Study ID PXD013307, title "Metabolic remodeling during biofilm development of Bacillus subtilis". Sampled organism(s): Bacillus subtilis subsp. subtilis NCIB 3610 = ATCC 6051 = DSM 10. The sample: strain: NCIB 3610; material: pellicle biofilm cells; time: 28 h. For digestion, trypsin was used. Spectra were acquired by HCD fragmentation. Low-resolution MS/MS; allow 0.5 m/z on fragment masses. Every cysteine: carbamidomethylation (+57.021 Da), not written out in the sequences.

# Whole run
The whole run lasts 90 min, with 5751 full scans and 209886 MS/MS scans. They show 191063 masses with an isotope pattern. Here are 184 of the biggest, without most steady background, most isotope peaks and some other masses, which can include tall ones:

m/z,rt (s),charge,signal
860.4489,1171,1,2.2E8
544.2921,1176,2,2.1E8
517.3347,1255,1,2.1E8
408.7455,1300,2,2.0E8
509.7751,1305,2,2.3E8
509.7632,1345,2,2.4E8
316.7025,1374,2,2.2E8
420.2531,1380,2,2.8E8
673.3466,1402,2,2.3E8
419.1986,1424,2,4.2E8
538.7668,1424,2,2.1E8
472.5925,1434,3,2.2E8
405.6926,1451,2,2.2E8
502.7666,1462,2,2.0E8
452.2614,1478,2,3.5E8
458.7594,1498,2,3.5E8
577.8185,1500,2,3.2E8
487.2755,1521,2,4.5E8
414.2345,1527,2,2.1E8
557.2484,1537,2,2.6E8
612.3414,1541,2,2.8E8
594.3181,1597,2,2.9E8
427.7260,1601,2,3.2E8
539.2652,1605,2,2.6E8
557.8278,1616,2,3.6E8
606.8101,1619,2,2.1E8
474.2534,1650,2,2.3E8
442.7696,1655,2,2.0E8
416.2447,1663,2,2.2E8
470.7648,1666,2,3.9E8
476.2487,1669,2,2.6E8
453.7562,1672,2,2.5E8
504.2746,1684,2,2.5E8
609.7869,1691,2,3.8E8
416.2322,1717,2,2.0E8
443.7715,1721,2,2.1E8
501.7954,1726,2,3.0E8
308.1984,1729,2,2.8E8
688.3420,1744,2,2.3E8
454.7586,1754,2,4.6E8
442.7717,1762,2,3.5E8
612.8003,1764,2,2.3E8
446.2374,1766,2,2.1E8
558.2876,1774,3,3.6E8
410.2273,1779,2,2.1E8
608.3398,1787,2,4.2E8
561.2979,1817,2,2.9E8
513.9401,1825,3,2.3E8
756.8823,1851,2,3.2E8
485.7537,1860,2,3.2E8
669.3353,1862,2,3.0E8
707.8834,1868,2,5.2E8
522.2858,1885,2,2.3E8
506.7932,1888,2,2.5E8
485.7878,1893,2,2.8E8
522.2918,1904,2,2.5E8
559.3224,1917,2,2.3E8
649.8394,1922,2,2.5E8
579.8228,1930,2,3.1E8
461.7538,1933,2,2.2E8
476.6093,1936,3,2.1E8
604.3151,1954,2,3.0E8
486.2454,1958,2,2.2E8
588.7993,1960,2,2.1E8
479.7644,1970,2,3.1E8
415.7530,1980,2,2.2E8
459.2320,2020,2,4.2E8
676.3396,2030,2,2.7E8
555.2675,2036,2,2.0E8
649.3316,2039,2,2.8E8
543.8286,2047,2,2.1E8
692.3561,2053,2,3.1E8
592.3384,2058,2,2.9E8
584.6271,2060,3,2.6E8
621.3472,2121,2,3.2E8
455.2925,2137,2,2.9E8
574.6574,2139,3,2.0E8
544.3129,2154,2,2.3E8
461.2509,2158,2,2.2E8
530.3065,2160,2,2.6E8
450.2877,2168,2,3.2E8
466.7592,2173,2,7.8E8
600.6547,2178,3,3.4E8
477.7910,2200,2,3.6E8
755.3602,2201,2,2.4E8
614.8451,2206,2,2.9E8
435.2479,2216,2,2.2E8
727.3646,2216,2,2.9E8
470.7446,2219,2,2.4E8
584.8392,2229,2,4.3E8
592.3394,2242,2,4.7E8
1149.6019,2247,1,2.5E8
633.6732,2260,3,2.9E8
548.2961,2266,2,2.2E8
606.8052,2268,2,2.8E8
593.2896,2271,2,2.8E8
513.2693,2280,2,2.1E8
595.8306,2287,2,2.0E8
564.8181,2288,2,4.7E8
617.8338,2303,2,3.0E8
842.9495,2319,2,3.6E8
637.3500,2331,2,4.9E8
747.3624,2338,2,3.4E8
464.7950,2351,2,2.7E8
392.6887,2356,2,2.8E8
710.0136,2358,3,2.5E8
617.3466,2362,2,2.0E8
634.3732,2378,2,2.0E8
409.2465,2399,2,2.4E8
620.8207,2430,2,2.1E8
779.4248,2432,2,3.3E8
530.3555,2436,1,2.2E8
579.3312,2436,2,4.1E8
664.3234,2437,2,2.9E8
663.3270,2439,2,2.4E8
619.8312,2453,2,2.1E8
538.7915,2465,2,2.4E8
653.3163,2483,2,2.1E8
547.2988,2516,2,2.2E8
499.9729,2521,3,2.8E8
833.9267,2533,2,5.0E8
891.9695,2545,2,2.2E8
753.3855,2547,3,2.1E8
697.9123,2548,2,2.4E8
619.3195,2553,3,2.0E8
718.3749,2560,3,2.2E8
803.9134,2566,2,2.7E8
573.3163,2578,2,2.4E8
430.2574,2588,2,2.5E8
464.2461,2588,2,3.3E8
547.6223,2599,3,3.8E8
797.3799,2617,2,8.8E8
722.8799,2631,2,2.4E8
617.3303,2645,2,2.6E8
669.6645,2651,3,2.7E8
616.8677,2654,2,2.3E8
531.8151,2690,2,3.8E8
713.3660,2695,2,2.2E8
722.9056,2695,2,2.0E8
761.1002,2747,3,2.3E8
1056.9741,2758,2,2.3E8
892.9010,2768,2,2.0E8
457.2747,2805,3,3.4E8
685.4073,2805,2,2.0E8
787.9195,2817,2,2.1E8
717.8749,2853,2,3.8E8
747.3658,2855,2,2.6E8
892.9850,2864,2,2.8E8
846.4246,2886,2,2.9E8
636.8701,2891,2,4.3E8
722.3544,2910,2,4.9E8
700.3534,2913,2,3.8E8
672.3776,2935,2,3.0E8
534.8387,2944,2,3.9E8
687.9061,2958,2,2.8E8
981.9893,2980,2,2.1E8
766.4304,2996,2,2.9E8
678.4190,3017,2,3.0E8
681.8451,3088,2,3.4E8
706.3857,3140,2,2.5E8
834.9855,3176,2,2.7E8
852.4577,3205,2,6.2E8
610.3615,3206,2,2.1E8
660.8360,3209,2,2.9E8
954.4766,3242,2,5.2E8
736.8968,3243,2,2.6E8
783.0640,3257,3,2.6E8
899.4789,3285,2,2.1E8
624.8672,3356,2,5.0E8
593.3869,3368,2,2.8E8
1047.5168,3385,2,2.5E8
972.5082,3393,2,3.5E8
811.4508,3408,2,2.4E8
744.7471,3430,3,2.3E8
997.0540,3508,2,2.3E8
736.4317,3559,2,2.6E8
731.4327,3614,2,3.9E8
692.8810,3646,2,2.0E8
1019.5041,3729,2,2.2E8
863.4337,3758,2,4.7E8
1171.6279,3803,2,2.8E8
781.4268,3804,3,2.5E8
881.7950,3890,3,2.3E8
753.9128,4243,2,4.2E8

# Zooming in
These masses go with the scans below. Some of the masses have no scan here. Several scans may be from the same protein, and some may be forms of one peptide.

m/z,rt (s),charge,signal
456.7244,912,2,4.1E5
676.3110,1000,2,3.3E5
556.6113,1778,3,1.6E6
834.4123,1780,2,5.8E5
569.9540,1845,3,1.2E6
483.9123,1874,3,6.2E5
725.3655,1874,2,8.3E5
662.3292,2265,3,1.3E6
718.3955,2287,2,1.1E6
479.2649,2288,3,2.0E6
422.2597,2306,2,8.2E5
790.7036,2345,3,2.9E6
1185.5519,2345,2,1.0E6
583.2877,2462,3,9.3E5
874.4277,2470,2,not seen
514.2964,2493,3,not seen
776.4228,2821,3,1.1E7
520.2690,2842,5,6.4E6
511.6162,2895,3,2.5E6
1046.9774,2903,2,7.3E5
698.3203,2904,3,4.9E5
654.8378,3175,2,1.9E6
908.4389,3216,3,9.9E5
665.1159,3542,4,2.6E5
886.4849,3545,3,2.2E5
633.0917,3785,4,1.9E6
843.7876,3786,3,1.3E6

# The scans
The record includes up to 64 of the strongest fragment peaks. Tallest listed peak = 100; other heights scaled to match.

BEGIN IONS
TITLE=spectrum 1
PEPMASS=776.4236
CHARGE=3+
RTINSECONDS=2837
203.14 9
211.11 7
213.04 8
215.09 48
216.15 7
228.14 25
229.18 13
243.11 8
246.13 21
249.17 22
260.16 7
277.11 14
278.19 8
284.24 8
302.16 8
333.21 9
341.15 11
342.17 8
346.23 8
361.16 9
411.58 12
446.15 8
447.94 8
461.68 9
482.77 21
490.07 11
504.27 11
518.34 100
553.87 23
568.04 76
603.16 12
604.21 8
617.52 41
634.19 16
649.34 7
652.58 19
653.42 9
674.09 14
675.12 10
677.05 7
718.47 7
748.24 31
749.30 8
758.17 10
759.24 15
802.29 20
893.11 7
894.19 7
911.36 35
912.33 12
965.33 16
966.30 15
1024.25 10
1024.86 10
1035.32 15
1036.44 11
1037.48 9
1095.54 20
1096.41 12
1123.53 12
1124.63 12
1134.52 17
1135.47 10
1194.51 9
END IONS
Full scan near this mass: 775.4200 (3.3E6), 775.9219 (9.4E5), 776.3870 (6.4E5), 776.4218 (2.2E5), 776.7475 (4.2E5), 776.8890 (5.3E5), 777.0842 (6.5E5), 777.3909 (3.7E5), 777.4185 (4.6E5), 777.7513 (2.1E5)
Best match: unidentified

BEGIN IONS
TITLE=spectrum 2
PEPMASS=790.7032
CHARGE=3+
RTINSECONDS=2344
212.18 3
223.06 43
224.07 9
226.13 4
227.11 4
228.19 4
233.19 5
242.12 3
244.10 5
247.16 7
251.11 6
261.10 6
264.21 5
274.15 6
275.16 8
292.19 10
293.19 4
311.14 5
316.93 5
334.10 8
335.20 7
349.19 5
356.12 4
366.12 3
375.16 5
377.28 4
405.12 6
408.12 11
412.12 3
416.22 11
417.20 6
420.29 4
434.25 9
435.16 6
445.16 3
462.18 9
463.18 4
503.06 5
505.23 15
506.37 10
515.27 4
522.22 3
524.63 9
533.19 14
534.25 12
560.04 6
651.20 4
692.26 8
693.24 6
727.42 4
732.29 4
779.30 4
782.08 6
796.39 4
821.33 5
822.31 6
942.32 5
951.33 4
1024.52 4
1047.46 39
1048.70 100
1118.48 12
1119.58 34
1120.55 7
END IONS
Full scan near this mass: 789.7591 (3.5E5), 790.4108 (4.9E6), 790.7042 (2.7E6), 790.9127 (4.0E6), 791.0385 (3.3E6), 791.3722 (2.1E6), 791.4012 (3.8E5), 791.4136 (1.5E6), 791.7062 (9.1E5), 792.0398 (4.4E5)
Best match: SYDNSIVKPNYFYQDKPYE - firm
Fragment ions:
y2 311.14
y3 408.12
y5 651.20
y7 942.32
y11(2+) 732.29
b2 251.11
b3 366.12
b10 1118.48
b4-H2O 462.18
a2 223.06

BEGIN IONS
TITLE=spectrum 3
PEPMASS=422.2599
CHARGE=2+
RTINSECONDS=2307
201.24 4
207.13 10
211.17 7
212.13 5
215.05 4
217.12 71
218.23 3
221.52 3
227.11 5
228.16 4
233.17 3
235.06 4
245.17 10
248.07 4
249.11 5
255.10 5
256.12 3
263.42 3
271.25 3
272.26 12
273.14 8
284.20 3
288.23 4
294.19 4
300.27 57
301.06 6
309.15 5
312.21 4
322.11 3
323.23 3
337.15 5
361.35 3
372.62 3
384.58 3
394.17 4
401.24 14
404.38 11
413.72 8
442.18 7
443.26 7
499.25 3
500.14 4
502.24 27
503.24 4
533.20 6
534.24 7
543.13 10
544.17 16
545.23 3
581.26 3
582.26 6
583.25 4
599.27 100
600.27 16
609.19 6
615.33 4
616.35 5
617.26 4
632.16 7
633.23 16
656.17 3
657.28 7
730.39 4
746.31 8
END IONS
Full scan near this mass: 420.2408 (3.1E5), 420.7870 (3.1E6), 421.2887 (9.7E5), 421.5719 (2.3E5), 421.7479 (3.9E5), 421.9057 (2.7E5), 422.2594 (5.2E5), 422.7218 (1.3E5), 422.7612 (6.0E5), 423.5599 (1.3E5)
Best match: MIPTIIR - fair
Fragment ions:
y2 288.23
y3 401.24
y4 502.24
y5 599.27
y5(2+) 300.27
b2 245.17
b4 443.26
b2-H2O 227.11
a2 217.12
y4 iso1 503.24
y5 iso1 600.27

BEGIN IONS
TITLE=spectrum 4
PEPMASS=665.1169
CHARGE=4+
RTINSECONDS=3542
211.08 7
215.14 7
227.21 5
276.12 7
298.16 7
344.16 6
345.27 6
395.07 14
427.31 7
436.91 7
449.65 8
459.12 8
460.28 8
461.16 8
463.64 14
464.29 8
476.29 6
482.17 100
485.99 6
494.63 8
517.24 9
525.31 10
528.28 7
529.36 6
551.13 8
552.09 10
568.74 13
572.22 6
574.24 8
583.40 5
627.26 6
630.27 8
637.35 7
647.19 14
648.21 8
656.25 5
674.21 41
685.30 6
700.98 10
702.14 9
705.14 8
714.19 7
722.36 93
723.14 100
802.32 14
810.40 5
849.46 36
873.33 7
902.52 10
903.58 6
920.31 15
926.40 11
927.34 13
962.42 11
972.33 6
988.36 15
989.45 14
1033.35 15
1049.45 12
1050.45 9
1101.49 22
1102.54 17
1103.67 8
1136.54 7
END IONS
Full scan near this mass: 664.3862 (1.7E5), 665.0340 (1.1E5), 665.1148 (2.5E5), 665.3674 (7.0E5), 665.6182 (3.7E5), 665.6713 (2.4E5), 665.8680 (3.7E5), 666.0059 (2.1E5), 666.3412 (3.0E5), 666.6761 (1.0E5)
Best match: KLTGDWTWLIPPISPAATHIFHR - firm
Fragment ions:
y3 459.12
y4 572.22
y6 810.40
y9 1049.45
y9(2+) 525.31
y10 1136.54
y10(2+) 568.74
y12(2+) 674.21
y13(2+) 722.36
y13(3+) 482.17
b7 802.32
b8 988.36
b8(2+) 494.63
b9 1101.49
b11(2+) 656.25
b12(2+) 705.14
y9 iso1 1050.45
b9 iso1 1102.54

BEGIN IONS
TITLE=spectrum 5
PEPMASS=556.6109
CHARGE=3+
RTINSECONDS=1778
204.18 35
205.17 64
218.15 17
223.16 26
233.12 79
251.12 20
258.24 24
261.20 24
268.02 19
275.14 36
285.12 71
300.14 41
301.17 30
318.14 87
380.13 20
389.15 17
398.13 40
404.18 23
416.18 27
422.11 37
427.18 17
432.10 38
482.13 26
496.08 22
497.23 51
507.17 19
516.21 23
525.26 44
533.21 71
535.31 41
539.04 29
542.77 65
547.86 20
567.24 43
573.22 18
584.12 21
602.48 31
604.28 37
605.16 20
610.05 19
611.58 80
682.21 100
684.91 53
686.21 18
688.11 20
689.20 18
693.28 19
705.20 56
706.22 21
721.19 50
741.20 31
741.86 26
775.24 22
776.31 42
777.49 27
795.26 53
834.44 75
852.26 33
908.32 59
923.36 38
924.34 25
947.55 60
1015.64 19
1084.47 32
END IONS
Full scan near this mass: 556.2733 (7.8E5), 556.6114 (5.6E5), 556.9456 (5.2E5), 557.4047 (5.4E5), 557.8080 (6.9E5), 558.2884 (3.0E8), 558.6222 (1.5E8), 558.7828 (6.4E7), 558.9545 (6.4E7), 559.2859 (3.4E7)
Best match: DALFHHIETATNNGK - firm
Fragment ions:
y2 204.18
y3 318.14
y4 432.10
y5 533.21
y6 604.28
y7 705.20
y9 947.55
y10 1084.47
y10(2+) 542.77
y11(2+) 611.58
y12(2+) 684.91
y13(2+) 741.20
b3 300.14
b5 584.12
b6 721.19
b8(2+) 482.13
y5-NH3 516.21
b11-H2O(2+) 610.05
a6 693.28
y8 or b7 834.44
y7 iso1 706.22

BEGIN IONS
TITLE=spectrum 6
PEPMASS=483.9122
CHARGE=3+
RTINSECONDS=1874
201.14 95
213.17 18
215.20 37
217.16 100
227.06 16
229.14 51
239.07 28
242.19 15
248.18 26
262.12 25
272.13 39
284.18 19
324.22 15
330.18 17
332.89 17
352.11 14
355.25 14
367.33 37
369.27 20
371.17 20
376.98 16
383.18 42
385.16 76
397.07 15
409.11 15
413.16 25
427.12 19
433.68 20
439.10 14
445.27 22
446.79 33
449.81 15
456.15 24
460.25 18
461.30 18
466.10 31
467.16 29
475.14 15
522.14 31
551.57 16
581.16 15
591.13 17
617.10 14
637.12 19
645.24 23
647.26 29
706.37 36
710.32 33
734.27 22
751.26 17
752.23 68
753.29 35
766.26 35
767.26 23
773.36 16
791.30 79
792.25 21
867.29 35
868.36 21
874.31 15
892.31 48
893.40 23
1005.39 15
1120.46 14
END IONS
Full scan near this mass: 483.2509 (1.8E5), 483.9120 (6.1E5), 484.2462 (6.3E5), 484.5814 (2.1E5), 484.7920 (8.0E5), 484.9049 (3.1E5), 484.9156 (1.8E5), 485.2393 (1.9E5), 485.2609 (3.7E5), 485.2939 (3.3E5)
Best match: SEIDLTGSYVHTK - firm
Fragment ions:
y2 248.18
y3 385.16
y5 647.26
y5(2+) 324.22
y6 734.27
y7 791.30
y8 892.31
y8(2+) 446.79
y9 1005.39
y10 1120.46
b2 217.16
b4 445.27
b4-H2O 427.12
b3 or b6(2+) 330.18
y7 iso1 792.25
y8 iso1 893.40

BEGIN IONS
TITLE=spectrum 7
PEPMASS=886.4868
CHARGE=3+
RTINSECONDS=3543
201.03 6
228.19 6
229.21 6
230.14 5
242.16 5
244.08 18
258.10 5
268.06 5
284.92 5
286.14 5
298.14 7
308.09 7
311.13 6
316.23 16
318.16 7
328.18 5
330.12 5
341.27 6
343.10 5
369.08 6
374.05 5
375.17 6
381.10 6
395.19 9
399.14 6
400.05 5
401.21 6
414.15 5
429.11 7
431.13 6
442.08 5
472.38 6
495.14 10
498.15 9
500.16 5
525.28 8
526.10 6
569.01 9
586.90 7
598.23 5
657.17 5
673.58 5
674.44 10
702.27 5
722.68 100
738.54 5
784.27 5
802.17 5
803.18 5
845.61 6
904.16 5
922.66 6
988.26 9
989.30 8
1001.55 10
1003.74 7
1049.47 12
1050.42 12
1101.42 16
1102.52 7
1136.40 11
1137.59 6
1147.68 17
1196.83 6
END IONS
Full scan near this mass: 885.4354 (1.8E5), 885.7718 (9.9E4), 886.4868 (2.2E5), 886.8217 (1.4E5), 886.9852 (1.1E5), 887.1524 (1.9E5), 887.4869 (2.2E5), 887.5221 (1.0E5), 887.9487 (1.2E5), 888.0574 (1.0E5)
The same neutral mass as scan 4, in a different charge state and at about the same time. Recurring here: scan 4's b7, b8, b9, y9, y10, y10(2+) and y13(2+).
Best match: KLTGDWTWLIPPISPAATHIFHR - firm
Fragment ions:
y9 1049.47
y10 1136.40
y10(2+) 569.01
y13(2+) 722.68
b2 242.16
b3 343.10
b7 802.17
b8 988.26
b8(2+) 495.14
b9 1101.42
y3-NH3 442.08
b5-NH3 498.15
b7-H2O 784.27
b9 iso1 1102.52
y10 iso1 1137.59

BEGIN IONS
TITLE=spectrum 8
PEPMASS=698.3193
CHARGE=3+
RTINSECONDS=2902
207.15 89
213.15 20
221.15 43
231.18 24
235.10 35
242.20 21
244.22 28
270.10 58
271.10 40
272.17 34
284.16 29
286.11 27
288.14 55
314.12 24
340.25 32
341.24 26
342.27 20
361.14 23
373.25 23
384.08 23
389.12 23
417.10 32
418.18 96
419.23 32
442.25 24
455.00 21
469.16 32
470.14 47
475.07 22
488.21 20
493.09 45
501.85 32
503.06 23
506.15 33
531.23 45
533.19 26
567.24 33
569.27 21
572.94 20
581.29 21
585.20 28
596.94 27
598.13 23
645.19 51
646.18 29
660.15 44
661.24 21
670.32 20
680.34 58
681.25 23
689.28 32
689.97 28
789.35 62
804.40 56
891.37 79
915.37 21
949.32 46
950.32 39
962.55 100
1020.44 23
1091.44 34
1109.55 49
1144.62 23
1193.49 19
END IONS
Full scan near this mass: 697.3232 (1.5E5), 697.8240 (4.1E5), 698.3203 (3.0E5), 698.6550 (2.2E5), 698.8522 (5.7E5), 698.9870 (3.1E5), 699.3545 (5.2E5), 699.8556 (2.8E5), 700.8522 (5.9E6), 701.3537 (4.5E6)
Best match: IGDPASCSLTAACEELGWR - firm
Fragment ions:
y2 361.14
y3 418.18
y4 531.23
y5 660.15
y6 789.35
y7 949.32
y7(2+) 475.07
y8 1020.44
y9 1091.44
y10(2+) 596.94
b3 286.11
b10(2+) 501.85
b12 1144.62
b12(2+) 572.94
b9-H2O(2+) 442.25
y3 iso1 419.23
y5 iso1 661.24

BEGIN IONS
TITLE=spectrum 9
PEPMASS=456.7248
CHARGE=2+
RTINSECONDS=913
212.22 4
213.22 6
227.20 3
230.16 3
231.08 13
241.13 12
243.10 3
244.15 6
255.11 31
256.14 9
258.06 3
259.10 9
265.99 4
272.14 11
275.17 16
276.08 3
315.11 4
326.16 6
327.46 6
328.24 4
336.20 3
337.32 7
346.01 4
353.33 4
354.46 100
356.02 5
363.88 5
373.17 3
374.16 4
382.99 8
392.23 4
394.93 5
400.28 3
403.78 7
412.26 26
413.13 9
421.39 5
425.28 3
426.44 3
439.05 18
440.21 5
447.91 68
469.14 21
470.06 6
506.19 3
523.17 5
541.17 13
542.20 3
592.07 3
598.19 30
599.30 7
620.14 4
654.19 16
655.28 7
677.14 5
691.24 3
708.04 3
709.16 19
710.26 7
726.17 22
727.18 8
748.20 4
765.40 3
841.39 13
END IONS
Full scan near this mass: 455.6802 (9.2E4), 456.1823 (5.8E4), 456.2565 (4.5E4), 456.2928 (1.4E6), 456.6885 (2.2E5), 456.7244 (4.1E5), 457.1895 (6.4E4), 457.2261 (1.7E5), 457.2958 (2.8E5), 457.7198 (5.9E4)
Best match: EELEHGAK - firm
Fragment ions:
y3 275.17
y4 412.26
y5 541.17
b2 259.10
y5-H2O 523.17
y7-H2O 765.40
b2-H2O 241.13
a2 231.08
parent-H2O(2+) 447.91
y4 iso1 413.13
y5 iso1 542.20

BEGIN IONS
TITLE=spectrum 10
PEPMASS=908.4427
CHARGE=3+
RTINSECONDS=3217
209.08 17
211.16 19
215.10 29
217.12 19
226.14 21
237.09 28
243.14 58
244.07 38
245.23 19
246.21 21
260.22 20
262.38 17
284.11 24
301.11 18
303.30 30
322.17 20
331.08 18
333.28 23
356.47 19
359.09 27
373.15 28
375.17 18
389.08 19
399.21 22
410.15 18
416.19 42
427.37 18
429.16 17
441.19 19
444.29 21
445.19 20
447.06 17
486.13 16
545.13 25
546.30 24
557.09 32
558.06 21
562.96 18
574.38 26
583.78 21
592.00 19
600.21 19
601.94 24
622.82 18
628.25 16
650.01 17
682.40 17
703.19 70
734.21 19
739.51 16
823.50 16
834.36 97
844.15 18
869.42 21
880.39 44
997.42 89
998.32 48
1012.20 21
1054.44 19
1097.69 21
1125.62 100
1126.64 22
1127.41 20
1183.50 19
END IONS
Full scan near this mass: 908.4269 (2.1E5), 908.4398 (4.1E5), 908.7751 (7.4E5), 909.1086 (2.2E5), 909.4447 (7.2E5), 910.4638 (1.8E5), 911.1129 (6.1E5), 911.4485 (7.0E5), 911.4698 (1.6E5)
Best match: LEVGGIHYNAAPFNGWYMGTEIGAR - firm
Fragment ions:
y2 246.21
y4 416.19
y5 545.13
y7 703.19
y8 834.36
y9 997.42
y10 1183.50
b2 243.14
b4 399.21
b8 869.42
b10 1054.44
b11 1125.62
y6-H2O 628.25
a2 215.10
y9 iso1 998.32
b11 iso1 1126.64

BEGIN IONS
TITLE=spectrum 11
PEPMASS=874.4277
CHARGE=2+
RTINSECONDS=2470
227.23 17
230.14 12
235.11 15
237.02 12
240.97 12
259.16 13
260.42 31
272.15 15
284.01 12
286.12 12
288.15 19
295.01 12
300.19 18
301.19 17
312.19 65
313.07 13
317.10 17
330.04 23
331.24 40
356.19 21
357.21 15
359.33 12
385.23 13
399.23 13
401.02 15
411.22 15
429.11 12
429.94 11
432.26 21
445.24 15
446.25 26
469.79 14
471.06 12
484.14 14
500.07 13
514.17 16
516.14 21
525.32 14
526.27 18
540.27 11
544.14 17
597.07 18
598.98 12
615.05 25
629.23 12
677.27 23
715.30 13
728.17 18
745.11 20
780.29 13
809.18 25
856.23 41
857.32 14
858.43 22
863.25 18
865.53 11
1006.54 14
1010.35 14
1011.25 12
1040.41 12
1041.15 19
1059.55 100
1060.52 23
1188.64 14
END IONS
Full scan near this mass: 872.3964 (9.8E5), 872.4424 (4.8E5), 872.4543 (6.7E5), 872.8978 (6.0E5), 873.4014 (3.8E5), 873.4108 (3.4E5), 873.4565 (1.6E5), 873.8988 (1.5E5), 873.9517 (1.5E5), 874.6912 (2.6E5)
Best match: MKGDEQPVWYELPR - firm
Fragment ions:
y2 272.15
y3 385.23
y4 514.17
y5 677.27
y6 863.25
y8 1059.55
y12(2+) 745.11
b2 260.42
b3 317.10
b4 432.26
b3-NH3 300.19
b5-NH3 544.14
parent-H2O(2+) 865.53
y8 iso1 1060.52

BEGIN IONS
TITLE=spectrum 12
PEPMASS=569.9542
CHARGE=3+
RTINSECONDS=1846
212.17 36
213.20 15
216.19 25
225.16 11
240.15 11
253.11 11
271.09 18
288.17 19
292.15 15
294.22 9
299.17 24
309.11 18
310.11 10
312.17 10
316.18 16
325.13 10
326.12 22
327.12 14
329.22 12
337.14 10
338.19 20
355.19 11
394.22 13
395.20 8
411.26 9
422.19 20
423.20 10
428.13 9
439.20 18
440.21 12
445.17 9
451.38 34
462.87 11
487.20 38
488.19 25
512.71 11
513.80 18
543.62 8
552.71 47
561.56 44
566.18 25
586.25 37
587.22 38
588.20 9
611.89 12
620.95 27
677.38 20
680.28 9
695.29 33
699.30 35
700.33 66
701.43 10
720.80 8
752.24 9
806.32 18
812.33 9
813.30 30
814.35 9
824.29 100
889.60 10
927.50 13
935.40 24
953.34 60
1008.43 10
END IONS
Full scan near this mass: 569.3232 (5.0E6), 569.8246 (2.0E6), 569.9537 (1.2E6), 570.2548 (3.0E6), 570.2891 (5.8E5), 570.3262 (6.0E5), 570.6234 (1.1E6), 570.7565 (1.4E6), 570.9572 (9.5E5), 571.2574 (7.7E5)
Best match: [Gln->pyro-Glu]-QGVSIVDHHTAASQFK - firm
Fragment ions:
y2 294.22
y3 422.19
y7 752.24
y8 889.60
y8(2+) 445.17
y9(2+) 513.80
y11(2+) 620.95
y12(2+) 677.38
y13(2+) 720.80
b4 355.19
b4-NH3 338.19
a3 240.15
b4-H2O or y9-H2O(3+) 337.14

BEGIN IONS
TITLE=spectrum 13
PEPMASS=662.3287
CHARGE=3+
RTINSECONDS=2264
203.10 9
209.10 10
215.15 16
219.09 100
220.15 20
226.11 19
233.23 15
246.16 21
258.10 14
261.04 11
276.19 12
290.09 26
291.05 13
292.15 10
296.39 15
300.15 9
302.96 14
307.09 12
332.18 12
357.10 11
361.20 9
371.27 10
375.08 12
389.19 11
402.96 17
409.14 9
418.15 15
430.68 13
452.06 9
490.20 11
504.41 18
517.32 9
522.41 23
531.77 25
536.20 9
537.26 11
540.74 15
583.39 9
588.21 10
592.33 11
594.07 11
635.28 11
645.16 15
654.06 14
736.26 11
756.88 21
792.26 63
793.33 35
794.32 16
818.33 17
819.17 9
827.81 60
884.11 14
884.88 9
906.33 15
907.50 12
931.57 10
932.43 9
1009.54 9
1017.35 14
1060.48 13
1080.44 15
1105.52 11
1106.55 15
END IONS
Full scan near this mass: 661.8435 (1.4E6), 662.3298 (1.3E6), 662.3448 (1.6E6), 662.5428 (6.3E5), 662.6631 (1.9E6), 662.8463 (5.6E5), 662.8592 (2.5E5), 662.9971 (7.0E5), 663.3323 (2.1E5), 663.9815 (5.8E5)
Best match: AFIAACYQELGKEEEVK - firm
Fragment ions:
y2 246.16
y3 375.08
y4 504.41
y7 818.33
y8 931.57
y9 1060.48
y13(2+) 792.26
y14(2+) 827.81
y15(2+) 884.11
b2 219.09
b3 332.18
y7 iso1 819.17

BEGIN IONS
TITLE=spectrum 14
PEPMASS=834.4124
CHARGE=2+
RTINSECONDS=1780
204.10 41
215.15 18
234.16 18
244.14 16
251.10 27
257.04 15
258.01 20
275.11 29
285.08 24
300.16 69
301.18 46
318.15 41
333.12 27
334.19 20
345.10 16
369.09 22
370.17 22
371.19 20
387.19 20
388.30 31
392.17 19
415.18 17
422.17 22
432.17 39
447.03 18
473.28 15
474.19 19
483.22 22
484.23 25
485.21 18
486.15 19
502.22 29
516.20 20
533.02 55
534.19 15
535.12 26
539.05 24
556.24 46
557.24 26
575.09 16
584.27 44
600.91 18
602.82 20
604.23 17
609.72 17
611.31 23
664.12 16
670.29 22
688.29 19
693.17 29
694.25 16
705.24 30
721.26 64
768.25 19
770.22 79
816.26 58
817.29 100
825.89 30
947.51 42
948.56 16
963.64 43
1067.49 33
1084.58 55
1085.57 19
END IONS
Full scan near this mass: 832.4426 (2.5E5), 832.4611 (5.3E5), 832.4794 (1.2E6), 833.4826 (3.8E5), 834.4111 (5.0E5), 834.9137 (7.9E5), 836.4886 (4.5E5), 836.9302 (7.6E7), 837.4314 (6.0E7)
Same neutral mass as scan 5, at another charge and at about the same time. Shared peaks include that scan's y2, y3, y4, y6, y7, y9, y10 and y11(2+).
Best match: DALFHHIETATNNGK - firm
Fragment ions:
y2 204.10
y3 318.15
y4 432.17
y6 604.23
y7 705.24
y9 947.51
y9(2+) 474.19
y10 1084.58
y11(2+) 611.31
b3 300.16
b4 447.03
b5 584.27
b6 721.26
b8 963.64
y4-NH3 415.18
y5-NH3 516.20
y7-NH3 688.29
a5 556.24
a6 693.17
y5 or b9(2+) 533.02
y9 iso1 948.56
y10 iso1 1085.57

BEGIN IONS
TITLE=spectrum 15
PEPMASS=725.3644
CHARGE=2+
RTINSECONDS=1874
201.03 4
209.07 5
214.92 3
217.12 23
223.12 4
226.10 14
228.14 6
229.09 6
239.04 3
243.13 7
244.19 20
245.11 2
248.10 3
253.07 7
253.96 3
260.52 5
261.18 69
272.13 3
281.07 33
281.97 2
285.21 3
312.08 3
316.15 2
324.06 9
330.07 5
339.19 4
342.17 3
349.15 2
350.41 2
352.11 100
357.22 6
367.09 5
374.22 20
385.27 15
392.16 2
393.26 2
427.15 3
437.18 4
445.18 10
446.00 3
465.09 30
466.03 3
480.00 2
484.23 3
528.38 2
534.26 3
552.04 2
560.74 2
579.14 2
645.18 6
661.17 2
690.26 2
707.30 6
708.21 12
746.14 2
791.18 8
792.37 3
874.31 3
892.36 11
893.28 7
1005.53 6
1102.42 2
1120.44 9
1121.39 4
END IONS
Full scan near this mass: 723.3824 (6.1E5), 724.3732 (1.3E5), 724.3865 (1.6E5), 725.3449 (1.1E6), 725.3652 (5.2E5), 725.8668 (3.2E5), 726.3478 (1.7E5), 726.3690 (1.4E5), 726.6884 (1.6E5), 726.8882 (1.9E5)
The same neutral mass as scan 6, in a different charge state and at about the same time. The peaks in common include that scan's b2, b4, y2, y3, y7, y8, y9 and y10.
Best match: SEIDLTGSYVHTK - firm
Fragment ions:
y2 248.10
y3 385.27
y4 484.23
y7 791.18
y8 892.36
y9 1005.53
y10 1120.44
b2 217.12
b3 330.07
b4 445.18
b3-H2O 312.08
b4-H2O 427.15
b4 iso1 446.00
y7 iso1 792.37
y8 iso1 893.28
y10 iso1 1121.39

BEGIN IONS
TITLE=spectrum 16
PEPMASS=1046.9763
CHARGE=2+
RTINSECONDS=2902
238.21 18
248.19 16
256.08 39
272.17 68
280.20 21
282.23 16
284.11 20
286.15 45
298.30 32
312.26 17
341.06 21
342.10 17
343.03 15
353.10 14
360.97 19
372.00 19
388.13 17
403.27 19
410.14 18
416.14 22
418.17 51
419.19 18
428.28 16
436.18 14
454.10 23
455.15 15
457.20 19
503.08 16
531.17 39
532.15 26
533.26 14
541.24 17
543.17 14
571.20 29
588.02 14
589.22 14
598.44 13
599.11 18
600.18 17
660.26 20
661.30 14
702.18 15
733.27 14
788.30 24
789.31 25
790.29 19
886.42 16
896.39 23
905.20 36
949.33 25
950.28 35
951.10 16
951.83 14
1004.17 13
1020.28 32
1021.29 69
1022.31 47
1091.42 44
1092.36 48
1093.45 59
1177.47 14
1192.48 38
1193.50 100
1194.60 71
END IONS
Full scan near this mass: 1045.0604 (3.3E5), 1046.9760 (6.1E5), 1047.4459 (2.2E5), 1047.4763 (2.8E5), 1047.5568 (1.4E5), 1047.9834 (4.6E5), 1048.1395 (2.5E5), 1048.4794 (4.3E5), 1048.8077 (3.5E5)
The same neutral mass as scan 8, at another charge and at about the same time. Recurring here: scan 8's b3, y3, y4, y5, y6, y7, y8 and y9.
Best match: IGDPASCSLTAACEELGWR - firm
Fragment ions:
y3 418.17
y4 531.17
y5 660.26
y6 789.31
y7 949.33
y8 1020.28
y9 1091.42
y10 1192.48
b3 286.15
b5 454.10
b6 541.24
b8 788.30
b5-H2O 436.18
y3 iso1 419.19

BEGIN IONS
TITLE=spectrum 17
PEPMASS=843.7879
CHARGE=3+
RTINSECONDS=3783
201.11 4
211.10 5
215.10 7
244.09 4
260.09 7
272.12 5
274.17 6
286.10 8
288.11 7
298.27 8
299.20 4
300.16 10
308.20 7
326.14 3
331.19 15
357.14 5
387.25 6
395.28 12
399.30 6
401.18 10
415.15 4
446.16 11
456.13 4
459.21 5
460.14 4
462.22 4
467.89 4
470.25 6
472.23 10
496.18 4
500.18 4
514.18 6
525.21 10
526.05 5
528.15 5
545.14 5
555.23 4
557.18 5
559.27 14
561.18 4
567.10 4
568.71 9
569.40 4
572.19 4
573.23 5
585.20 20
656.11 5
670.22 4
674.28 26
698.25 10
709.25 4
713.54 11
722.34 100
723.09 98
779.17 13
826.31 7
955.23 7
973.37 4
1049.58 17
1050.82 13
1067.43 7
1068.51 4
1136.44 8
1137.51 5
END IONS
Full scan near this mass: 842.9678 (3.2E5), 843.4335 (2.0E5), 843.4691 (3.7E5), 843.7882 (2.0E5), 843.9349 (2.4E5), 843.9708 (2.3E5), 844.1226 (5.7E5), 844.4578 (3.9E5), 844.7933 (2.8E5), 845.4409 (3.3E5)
Against scan 4, this peptide measures about 128.10 Da lighter. Shared peaks include scan 4's y3, y4, y9, y9(2+), y10, y10(2+) and y13(2+). Moved by the same mass: scan 4's b7 to 674.28 (b6 here), b9 to 973.37 (b8 here).
Best match: LTGDWTWLIPPISPAATHIFHR - firm
Fragment ions:
y3 459.21
y4 572.19
y9 1049.58
y9(2+) 525.21
y10 1136.44
y10(2+) 568.71
y13(2+) 722.34
y14(2+) 779.17
b2 215.10
b3 272.12
b4 387.25
b5 573.23
b6 674.28
b8 973.37
y13-H2O(2+) 713.54
a3 244.09
y10 iso1 1137.51

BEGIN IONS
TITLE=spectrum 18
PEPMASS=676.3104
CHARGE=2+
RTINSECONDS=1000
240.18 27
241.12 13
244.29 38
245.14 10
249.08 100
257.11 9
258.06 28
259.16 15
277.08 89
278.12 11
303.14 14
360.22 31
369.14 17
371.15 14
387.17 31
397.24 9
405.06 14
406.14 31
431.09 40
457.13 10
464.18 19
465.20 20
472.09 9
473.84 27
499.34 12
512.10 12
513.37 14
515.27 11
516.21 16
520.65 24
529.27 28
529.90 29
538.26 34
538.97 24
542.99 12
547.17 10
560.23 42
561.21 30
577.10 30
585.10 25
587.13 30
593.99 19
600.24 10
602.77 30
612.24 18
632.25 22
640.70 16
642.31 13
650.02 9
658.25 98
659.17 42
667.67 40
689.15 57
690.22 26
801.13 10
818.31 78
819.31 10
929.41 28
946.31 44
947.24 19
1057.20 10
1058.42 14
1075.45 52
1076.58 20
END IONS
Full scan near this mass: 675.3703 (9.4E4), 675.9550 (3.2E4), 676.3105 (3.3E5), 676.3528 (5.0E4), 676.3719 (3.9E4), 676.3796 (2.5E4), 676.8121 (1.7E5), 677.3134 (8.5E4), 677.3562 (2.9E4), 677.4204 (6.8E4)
Best match: FEEQEEEAGRK - firm
Fragment ions:
y2 303.14
y3 360.22
y4 431.09
y5 560.23
y6 689.15
y7 818.31
y8 946.31
y8(2+) 473.84
y9 1075.45
y9(2+) 538.26
y10(2+) 602.77
b2 277.08
b3 406.14
y9-NH3 1058.42
b4-H2O 516.21
a2 249.08
parent-H2O(2+) 667.67
y6 iso1 690.22
y7 iso1 819.31
y8 iso1 947.24
y9 iso1 1076.58

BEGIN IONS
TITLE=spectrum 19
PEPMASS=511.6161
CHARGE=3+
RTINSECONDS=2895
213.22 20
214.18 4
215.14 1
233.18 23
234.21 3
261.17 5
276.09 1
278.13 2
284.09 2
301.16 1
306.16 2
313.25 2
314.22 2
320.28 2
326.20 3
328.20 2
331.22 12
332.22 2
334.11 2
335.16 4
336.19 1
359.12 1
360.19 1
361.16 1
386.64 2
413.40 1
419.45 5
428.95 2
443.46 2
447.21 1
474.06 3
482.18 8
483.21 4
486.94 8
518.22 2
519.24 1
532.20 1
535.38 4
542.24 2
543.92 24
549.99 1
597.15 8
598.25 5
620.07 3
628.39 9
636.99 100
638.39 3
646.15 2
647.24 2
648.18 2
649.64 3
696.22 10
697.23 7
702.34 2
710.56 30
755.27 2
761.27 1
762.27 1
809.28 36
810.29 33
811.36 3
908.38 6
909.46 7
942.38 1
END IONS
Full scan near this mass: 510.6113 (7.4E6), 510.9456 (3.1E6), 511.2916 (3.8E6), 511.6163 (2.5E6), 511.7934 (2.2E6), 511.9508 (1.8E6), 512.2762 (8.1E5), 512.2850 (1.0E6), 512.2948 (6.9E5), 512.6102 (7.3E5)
Best match: LFWNSLNVIDRR - firm
Fragment ions:
y2 331.22
y7(2+) 443.46
y8(2+) 486.94
y9(2+) 543.92
y10(2+) 636.99
y11(2+) 710.56
b2 261.17
b5 648.18
y2-H2O 313.25
a2 233.18

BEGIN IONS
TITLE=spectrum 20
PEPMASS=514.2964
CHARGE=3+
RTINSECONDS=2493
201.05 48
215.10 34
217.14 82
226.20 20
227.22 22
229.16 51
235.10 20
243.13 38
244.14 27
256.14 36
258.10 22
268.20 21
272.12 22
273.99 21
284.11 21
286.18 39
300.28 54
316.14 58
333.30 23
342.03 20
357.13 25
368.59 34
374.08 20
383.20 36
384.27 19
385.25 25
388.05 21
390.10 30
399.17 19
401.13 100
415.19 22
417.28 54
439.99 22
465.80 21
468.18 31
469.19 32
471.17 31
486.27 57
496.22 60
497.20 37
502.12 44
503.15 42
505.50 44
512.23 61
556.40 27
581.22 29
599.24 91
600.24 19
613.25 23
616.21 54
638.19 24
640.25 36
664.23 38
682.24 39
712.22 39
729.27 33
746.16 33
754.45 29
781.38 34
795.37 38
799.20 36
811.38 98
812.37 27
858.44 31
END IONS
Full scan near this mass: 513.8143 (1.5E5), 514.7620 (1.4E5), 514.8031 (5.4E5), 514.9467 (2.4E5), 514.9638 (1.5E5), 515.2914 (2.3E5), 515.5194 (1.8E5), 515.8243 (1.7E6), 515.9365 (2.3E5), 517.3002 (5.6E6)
Best match: IRPTITIFPPEEK - fair
Fragment ions:
y4 502.12
y5 599.24
y6 746.16
y6(2+) 374.08
b4 468.18
b6 682.24
b6(2+) 342.03
b7 795.37
y2-H2O 258.10
y3-NH3 388.05
b5 or y5-H2O 581.22
y5 iso1 600.24

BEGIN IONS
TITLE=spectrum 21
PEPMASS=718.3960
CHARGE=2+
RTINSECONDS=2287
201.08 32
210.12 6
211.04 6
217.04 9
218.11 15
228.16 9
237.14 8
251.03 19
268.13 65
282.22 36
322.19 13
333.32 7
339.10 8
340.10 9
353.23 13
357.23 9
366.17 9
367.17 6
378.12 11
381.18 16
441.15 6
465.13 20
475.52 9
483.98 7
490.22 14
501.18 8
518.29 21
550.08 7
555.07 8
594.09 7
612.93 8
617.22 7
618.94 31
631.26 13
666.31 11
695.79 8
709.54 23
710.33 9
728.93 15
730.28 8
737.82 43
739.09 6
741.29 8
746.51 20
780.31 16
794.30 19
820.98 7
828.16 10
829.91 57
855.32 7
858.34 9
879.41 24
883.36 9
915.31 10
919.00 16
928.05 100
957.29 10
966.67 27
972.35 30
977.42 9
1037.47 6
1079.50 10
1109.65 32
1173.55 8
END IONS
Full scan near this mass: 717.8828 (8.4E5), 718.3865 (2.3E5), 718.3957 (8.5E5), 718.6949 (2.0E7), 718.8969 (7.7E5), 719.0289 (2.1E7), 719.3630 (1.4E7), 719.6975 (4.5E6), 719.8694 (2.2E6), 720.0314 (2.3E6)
Best match: QVEIWNHQLIR - good
Fragment ions:
y5 666.31
y6 780.31
y7 966.67
y7(2+) 483.98
y8 1079.50
b2 228.16
b3 357.23
b2-H2O 210.12
b3-H2O 339.10
b3-NH3 340.10
parent-H2O(2+) 709.54

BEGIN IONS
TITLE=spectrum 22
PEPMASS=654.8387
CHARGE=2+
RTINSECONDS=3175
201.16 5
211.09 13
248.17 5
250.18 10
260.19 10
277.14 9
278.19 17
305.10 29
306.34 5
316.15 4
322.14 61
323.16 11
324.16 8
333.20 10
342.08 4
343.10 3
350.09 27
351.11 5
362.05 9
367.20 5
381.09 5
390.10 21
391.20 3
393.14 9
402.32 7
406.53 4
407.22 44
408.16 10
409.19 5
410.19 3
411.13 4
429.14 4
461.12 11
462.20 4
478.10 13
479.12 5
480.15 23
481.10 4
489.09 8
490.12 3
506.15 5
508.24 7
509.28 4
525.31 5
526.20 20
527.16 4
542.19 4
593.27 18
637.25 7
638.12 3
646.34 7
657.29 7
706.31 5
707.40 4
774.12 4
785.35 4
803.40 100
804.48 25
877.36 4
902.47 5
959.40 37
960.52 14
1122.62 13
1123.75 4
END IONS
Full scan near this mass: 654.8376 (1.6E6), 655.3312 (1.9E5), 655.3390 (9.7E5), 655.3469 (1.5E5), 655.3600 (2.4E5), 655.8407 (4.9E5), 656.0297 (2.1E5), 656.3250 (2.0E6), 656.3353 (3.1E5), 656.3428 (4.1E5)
Best match: WYGVPIISDMK - firm
Fragment ions:
y2 278.19
y3 393.14
y4 480.15
y5 593.27
y6 706.31
y7 803.40
y7(2+) 402.32
y8 902.47
y9 959.40
y10 1122.62
b2 350.09
b3 407.22
b4 506.15
y2-H2O 260.19
y7-H2O 785.35
b3-NH3 390.10
a2 322.14
b2 iso1 351.11
b3-NH3 iso1 391.20
b3 iso1 408.16
y4 iso1 481.10
y7 iso1 804.48
y9 iso1 960.52
y10 iso1 1123.75

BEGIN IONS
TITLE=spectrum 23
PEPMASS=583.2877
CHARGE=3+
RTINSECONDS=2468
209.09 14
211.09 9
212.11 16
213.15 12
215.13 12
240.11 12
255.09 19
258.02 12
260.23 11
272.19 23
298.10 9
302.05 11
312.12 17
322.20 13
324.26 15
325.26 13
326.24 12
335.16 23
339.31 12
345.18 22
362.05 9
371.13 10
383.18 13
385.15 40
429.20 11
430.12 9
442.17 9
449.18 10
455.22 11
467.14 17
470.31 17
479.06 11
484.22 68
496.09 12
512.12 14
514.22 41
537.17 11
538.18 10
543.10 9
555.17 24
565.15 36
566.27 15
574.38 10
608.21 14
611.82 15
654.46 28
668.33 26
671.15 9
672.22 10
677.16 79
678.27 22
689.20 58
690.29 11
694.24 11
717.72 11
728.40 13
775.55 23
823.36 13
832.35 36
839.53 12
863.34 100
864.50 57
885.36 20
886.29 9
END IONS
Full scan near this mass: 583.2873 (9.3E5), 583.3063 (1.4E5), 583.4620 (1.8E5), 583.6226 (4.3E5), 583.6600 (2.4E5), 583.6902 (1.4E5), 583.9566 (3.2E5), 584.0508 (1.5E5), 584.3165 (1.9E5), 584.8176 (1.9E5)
Same neutral mass as scan 11, at another charge and at about the same time. Recurring here: scan 11's y3, y4, y5 and y6.
Best match: MKGDEQPVWYELPR - firm
Fragment ions:
y3 385.15
y4 514.22
y5 677.16
y6 863.34
b6 689.20
b6(2+) 345.18
b8 885.36
y2-NH3 255.09
b5-H2O 543.10
b6-NH3 672.22
y2 or b5-H2O(2+) 272.19
y5 iso1 678.27
b6 iso1 690.29
y6 iso1 864.50
b8 iso1 886.29

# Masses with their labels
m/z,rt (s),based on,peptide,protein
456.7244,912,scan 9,EELEHGAK,nos
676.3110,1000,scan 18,FEEQEEEAGRK,nos
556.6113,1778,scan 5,DALFHHIETATNNGK,nos
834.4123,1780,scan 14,DALFHHIETATNNGK,nos
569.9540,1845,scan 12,[Gln->pyro-Glu]-QGVSIVDHHTAASQFK,nos
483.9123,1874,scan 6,SEIDLTGSYVHTK,nos
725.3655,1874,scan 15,SEIDLTGSYVHTK,nos
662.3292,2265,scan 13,AFIAACYQELGKEEEVK,nos
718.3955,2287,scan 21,QVEIWNHQLIR,nos
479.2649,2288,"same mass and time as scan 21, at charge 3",QVEIWNHQLIR,nos
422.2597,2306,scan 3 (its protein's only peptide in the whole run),MIPTIIR (uncertain),"rfbB, if the peptide is right (rests on one peptide)"
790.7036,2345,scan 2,SYDNSIVKPNYFYQDKPYE,nos
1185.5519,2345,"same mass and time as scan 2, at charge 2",SYDNSIVKPNYFYQDKPYE,nos
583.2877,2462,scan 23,MKGDEQPVWYELPR,nos
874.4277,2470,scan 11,MKGDEQPVWYELPR,nos
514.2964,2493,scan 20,IRPTITIFPPEEK (uncertain),"nos, if the peptide is right"
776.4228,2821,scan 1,unknown,-
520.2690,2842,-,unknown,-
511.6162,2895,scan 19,LFWNSLNVIDRR,nos
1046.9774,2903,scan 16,IGDPASCSLTAACEELGWR,nos
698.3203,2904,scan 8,IGDPASCSLTAACEELGWR,nos
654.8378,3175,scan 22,WYGVPIISDMK,nos
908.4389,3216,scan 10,LEVGGIHYNAAPFNGWYMGTEIGAR,nos
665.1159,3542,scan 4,KLTGDWTWLIPPISPAATHIFHR,nos
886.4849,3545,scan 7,KLTGDWTWLIPPISPAATHIFHR,nos
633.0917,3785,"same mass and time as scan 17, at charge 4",LTGDWTWLIPPISPAATHIFHR,nos
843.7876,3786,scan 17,LTGDWTWLIPPISPAATHIFHR,nos

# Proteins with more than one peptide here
- Scans 2, 4, 5, 6, 7, 8, 9, 10, 11, 12, 13, 14, 15, 16, 17, 18, 19, 21, 22 and 23: 15 peptides of Nitric oxide synthase oxygenase (nos, O34453). These scans cover residues 13-29, 37-57, 70-81, 91-105, 122-132, 143-161, 176-189, 212-247, 295-310 and 312-363 of its 363 residues. Scan 20 may belong here too.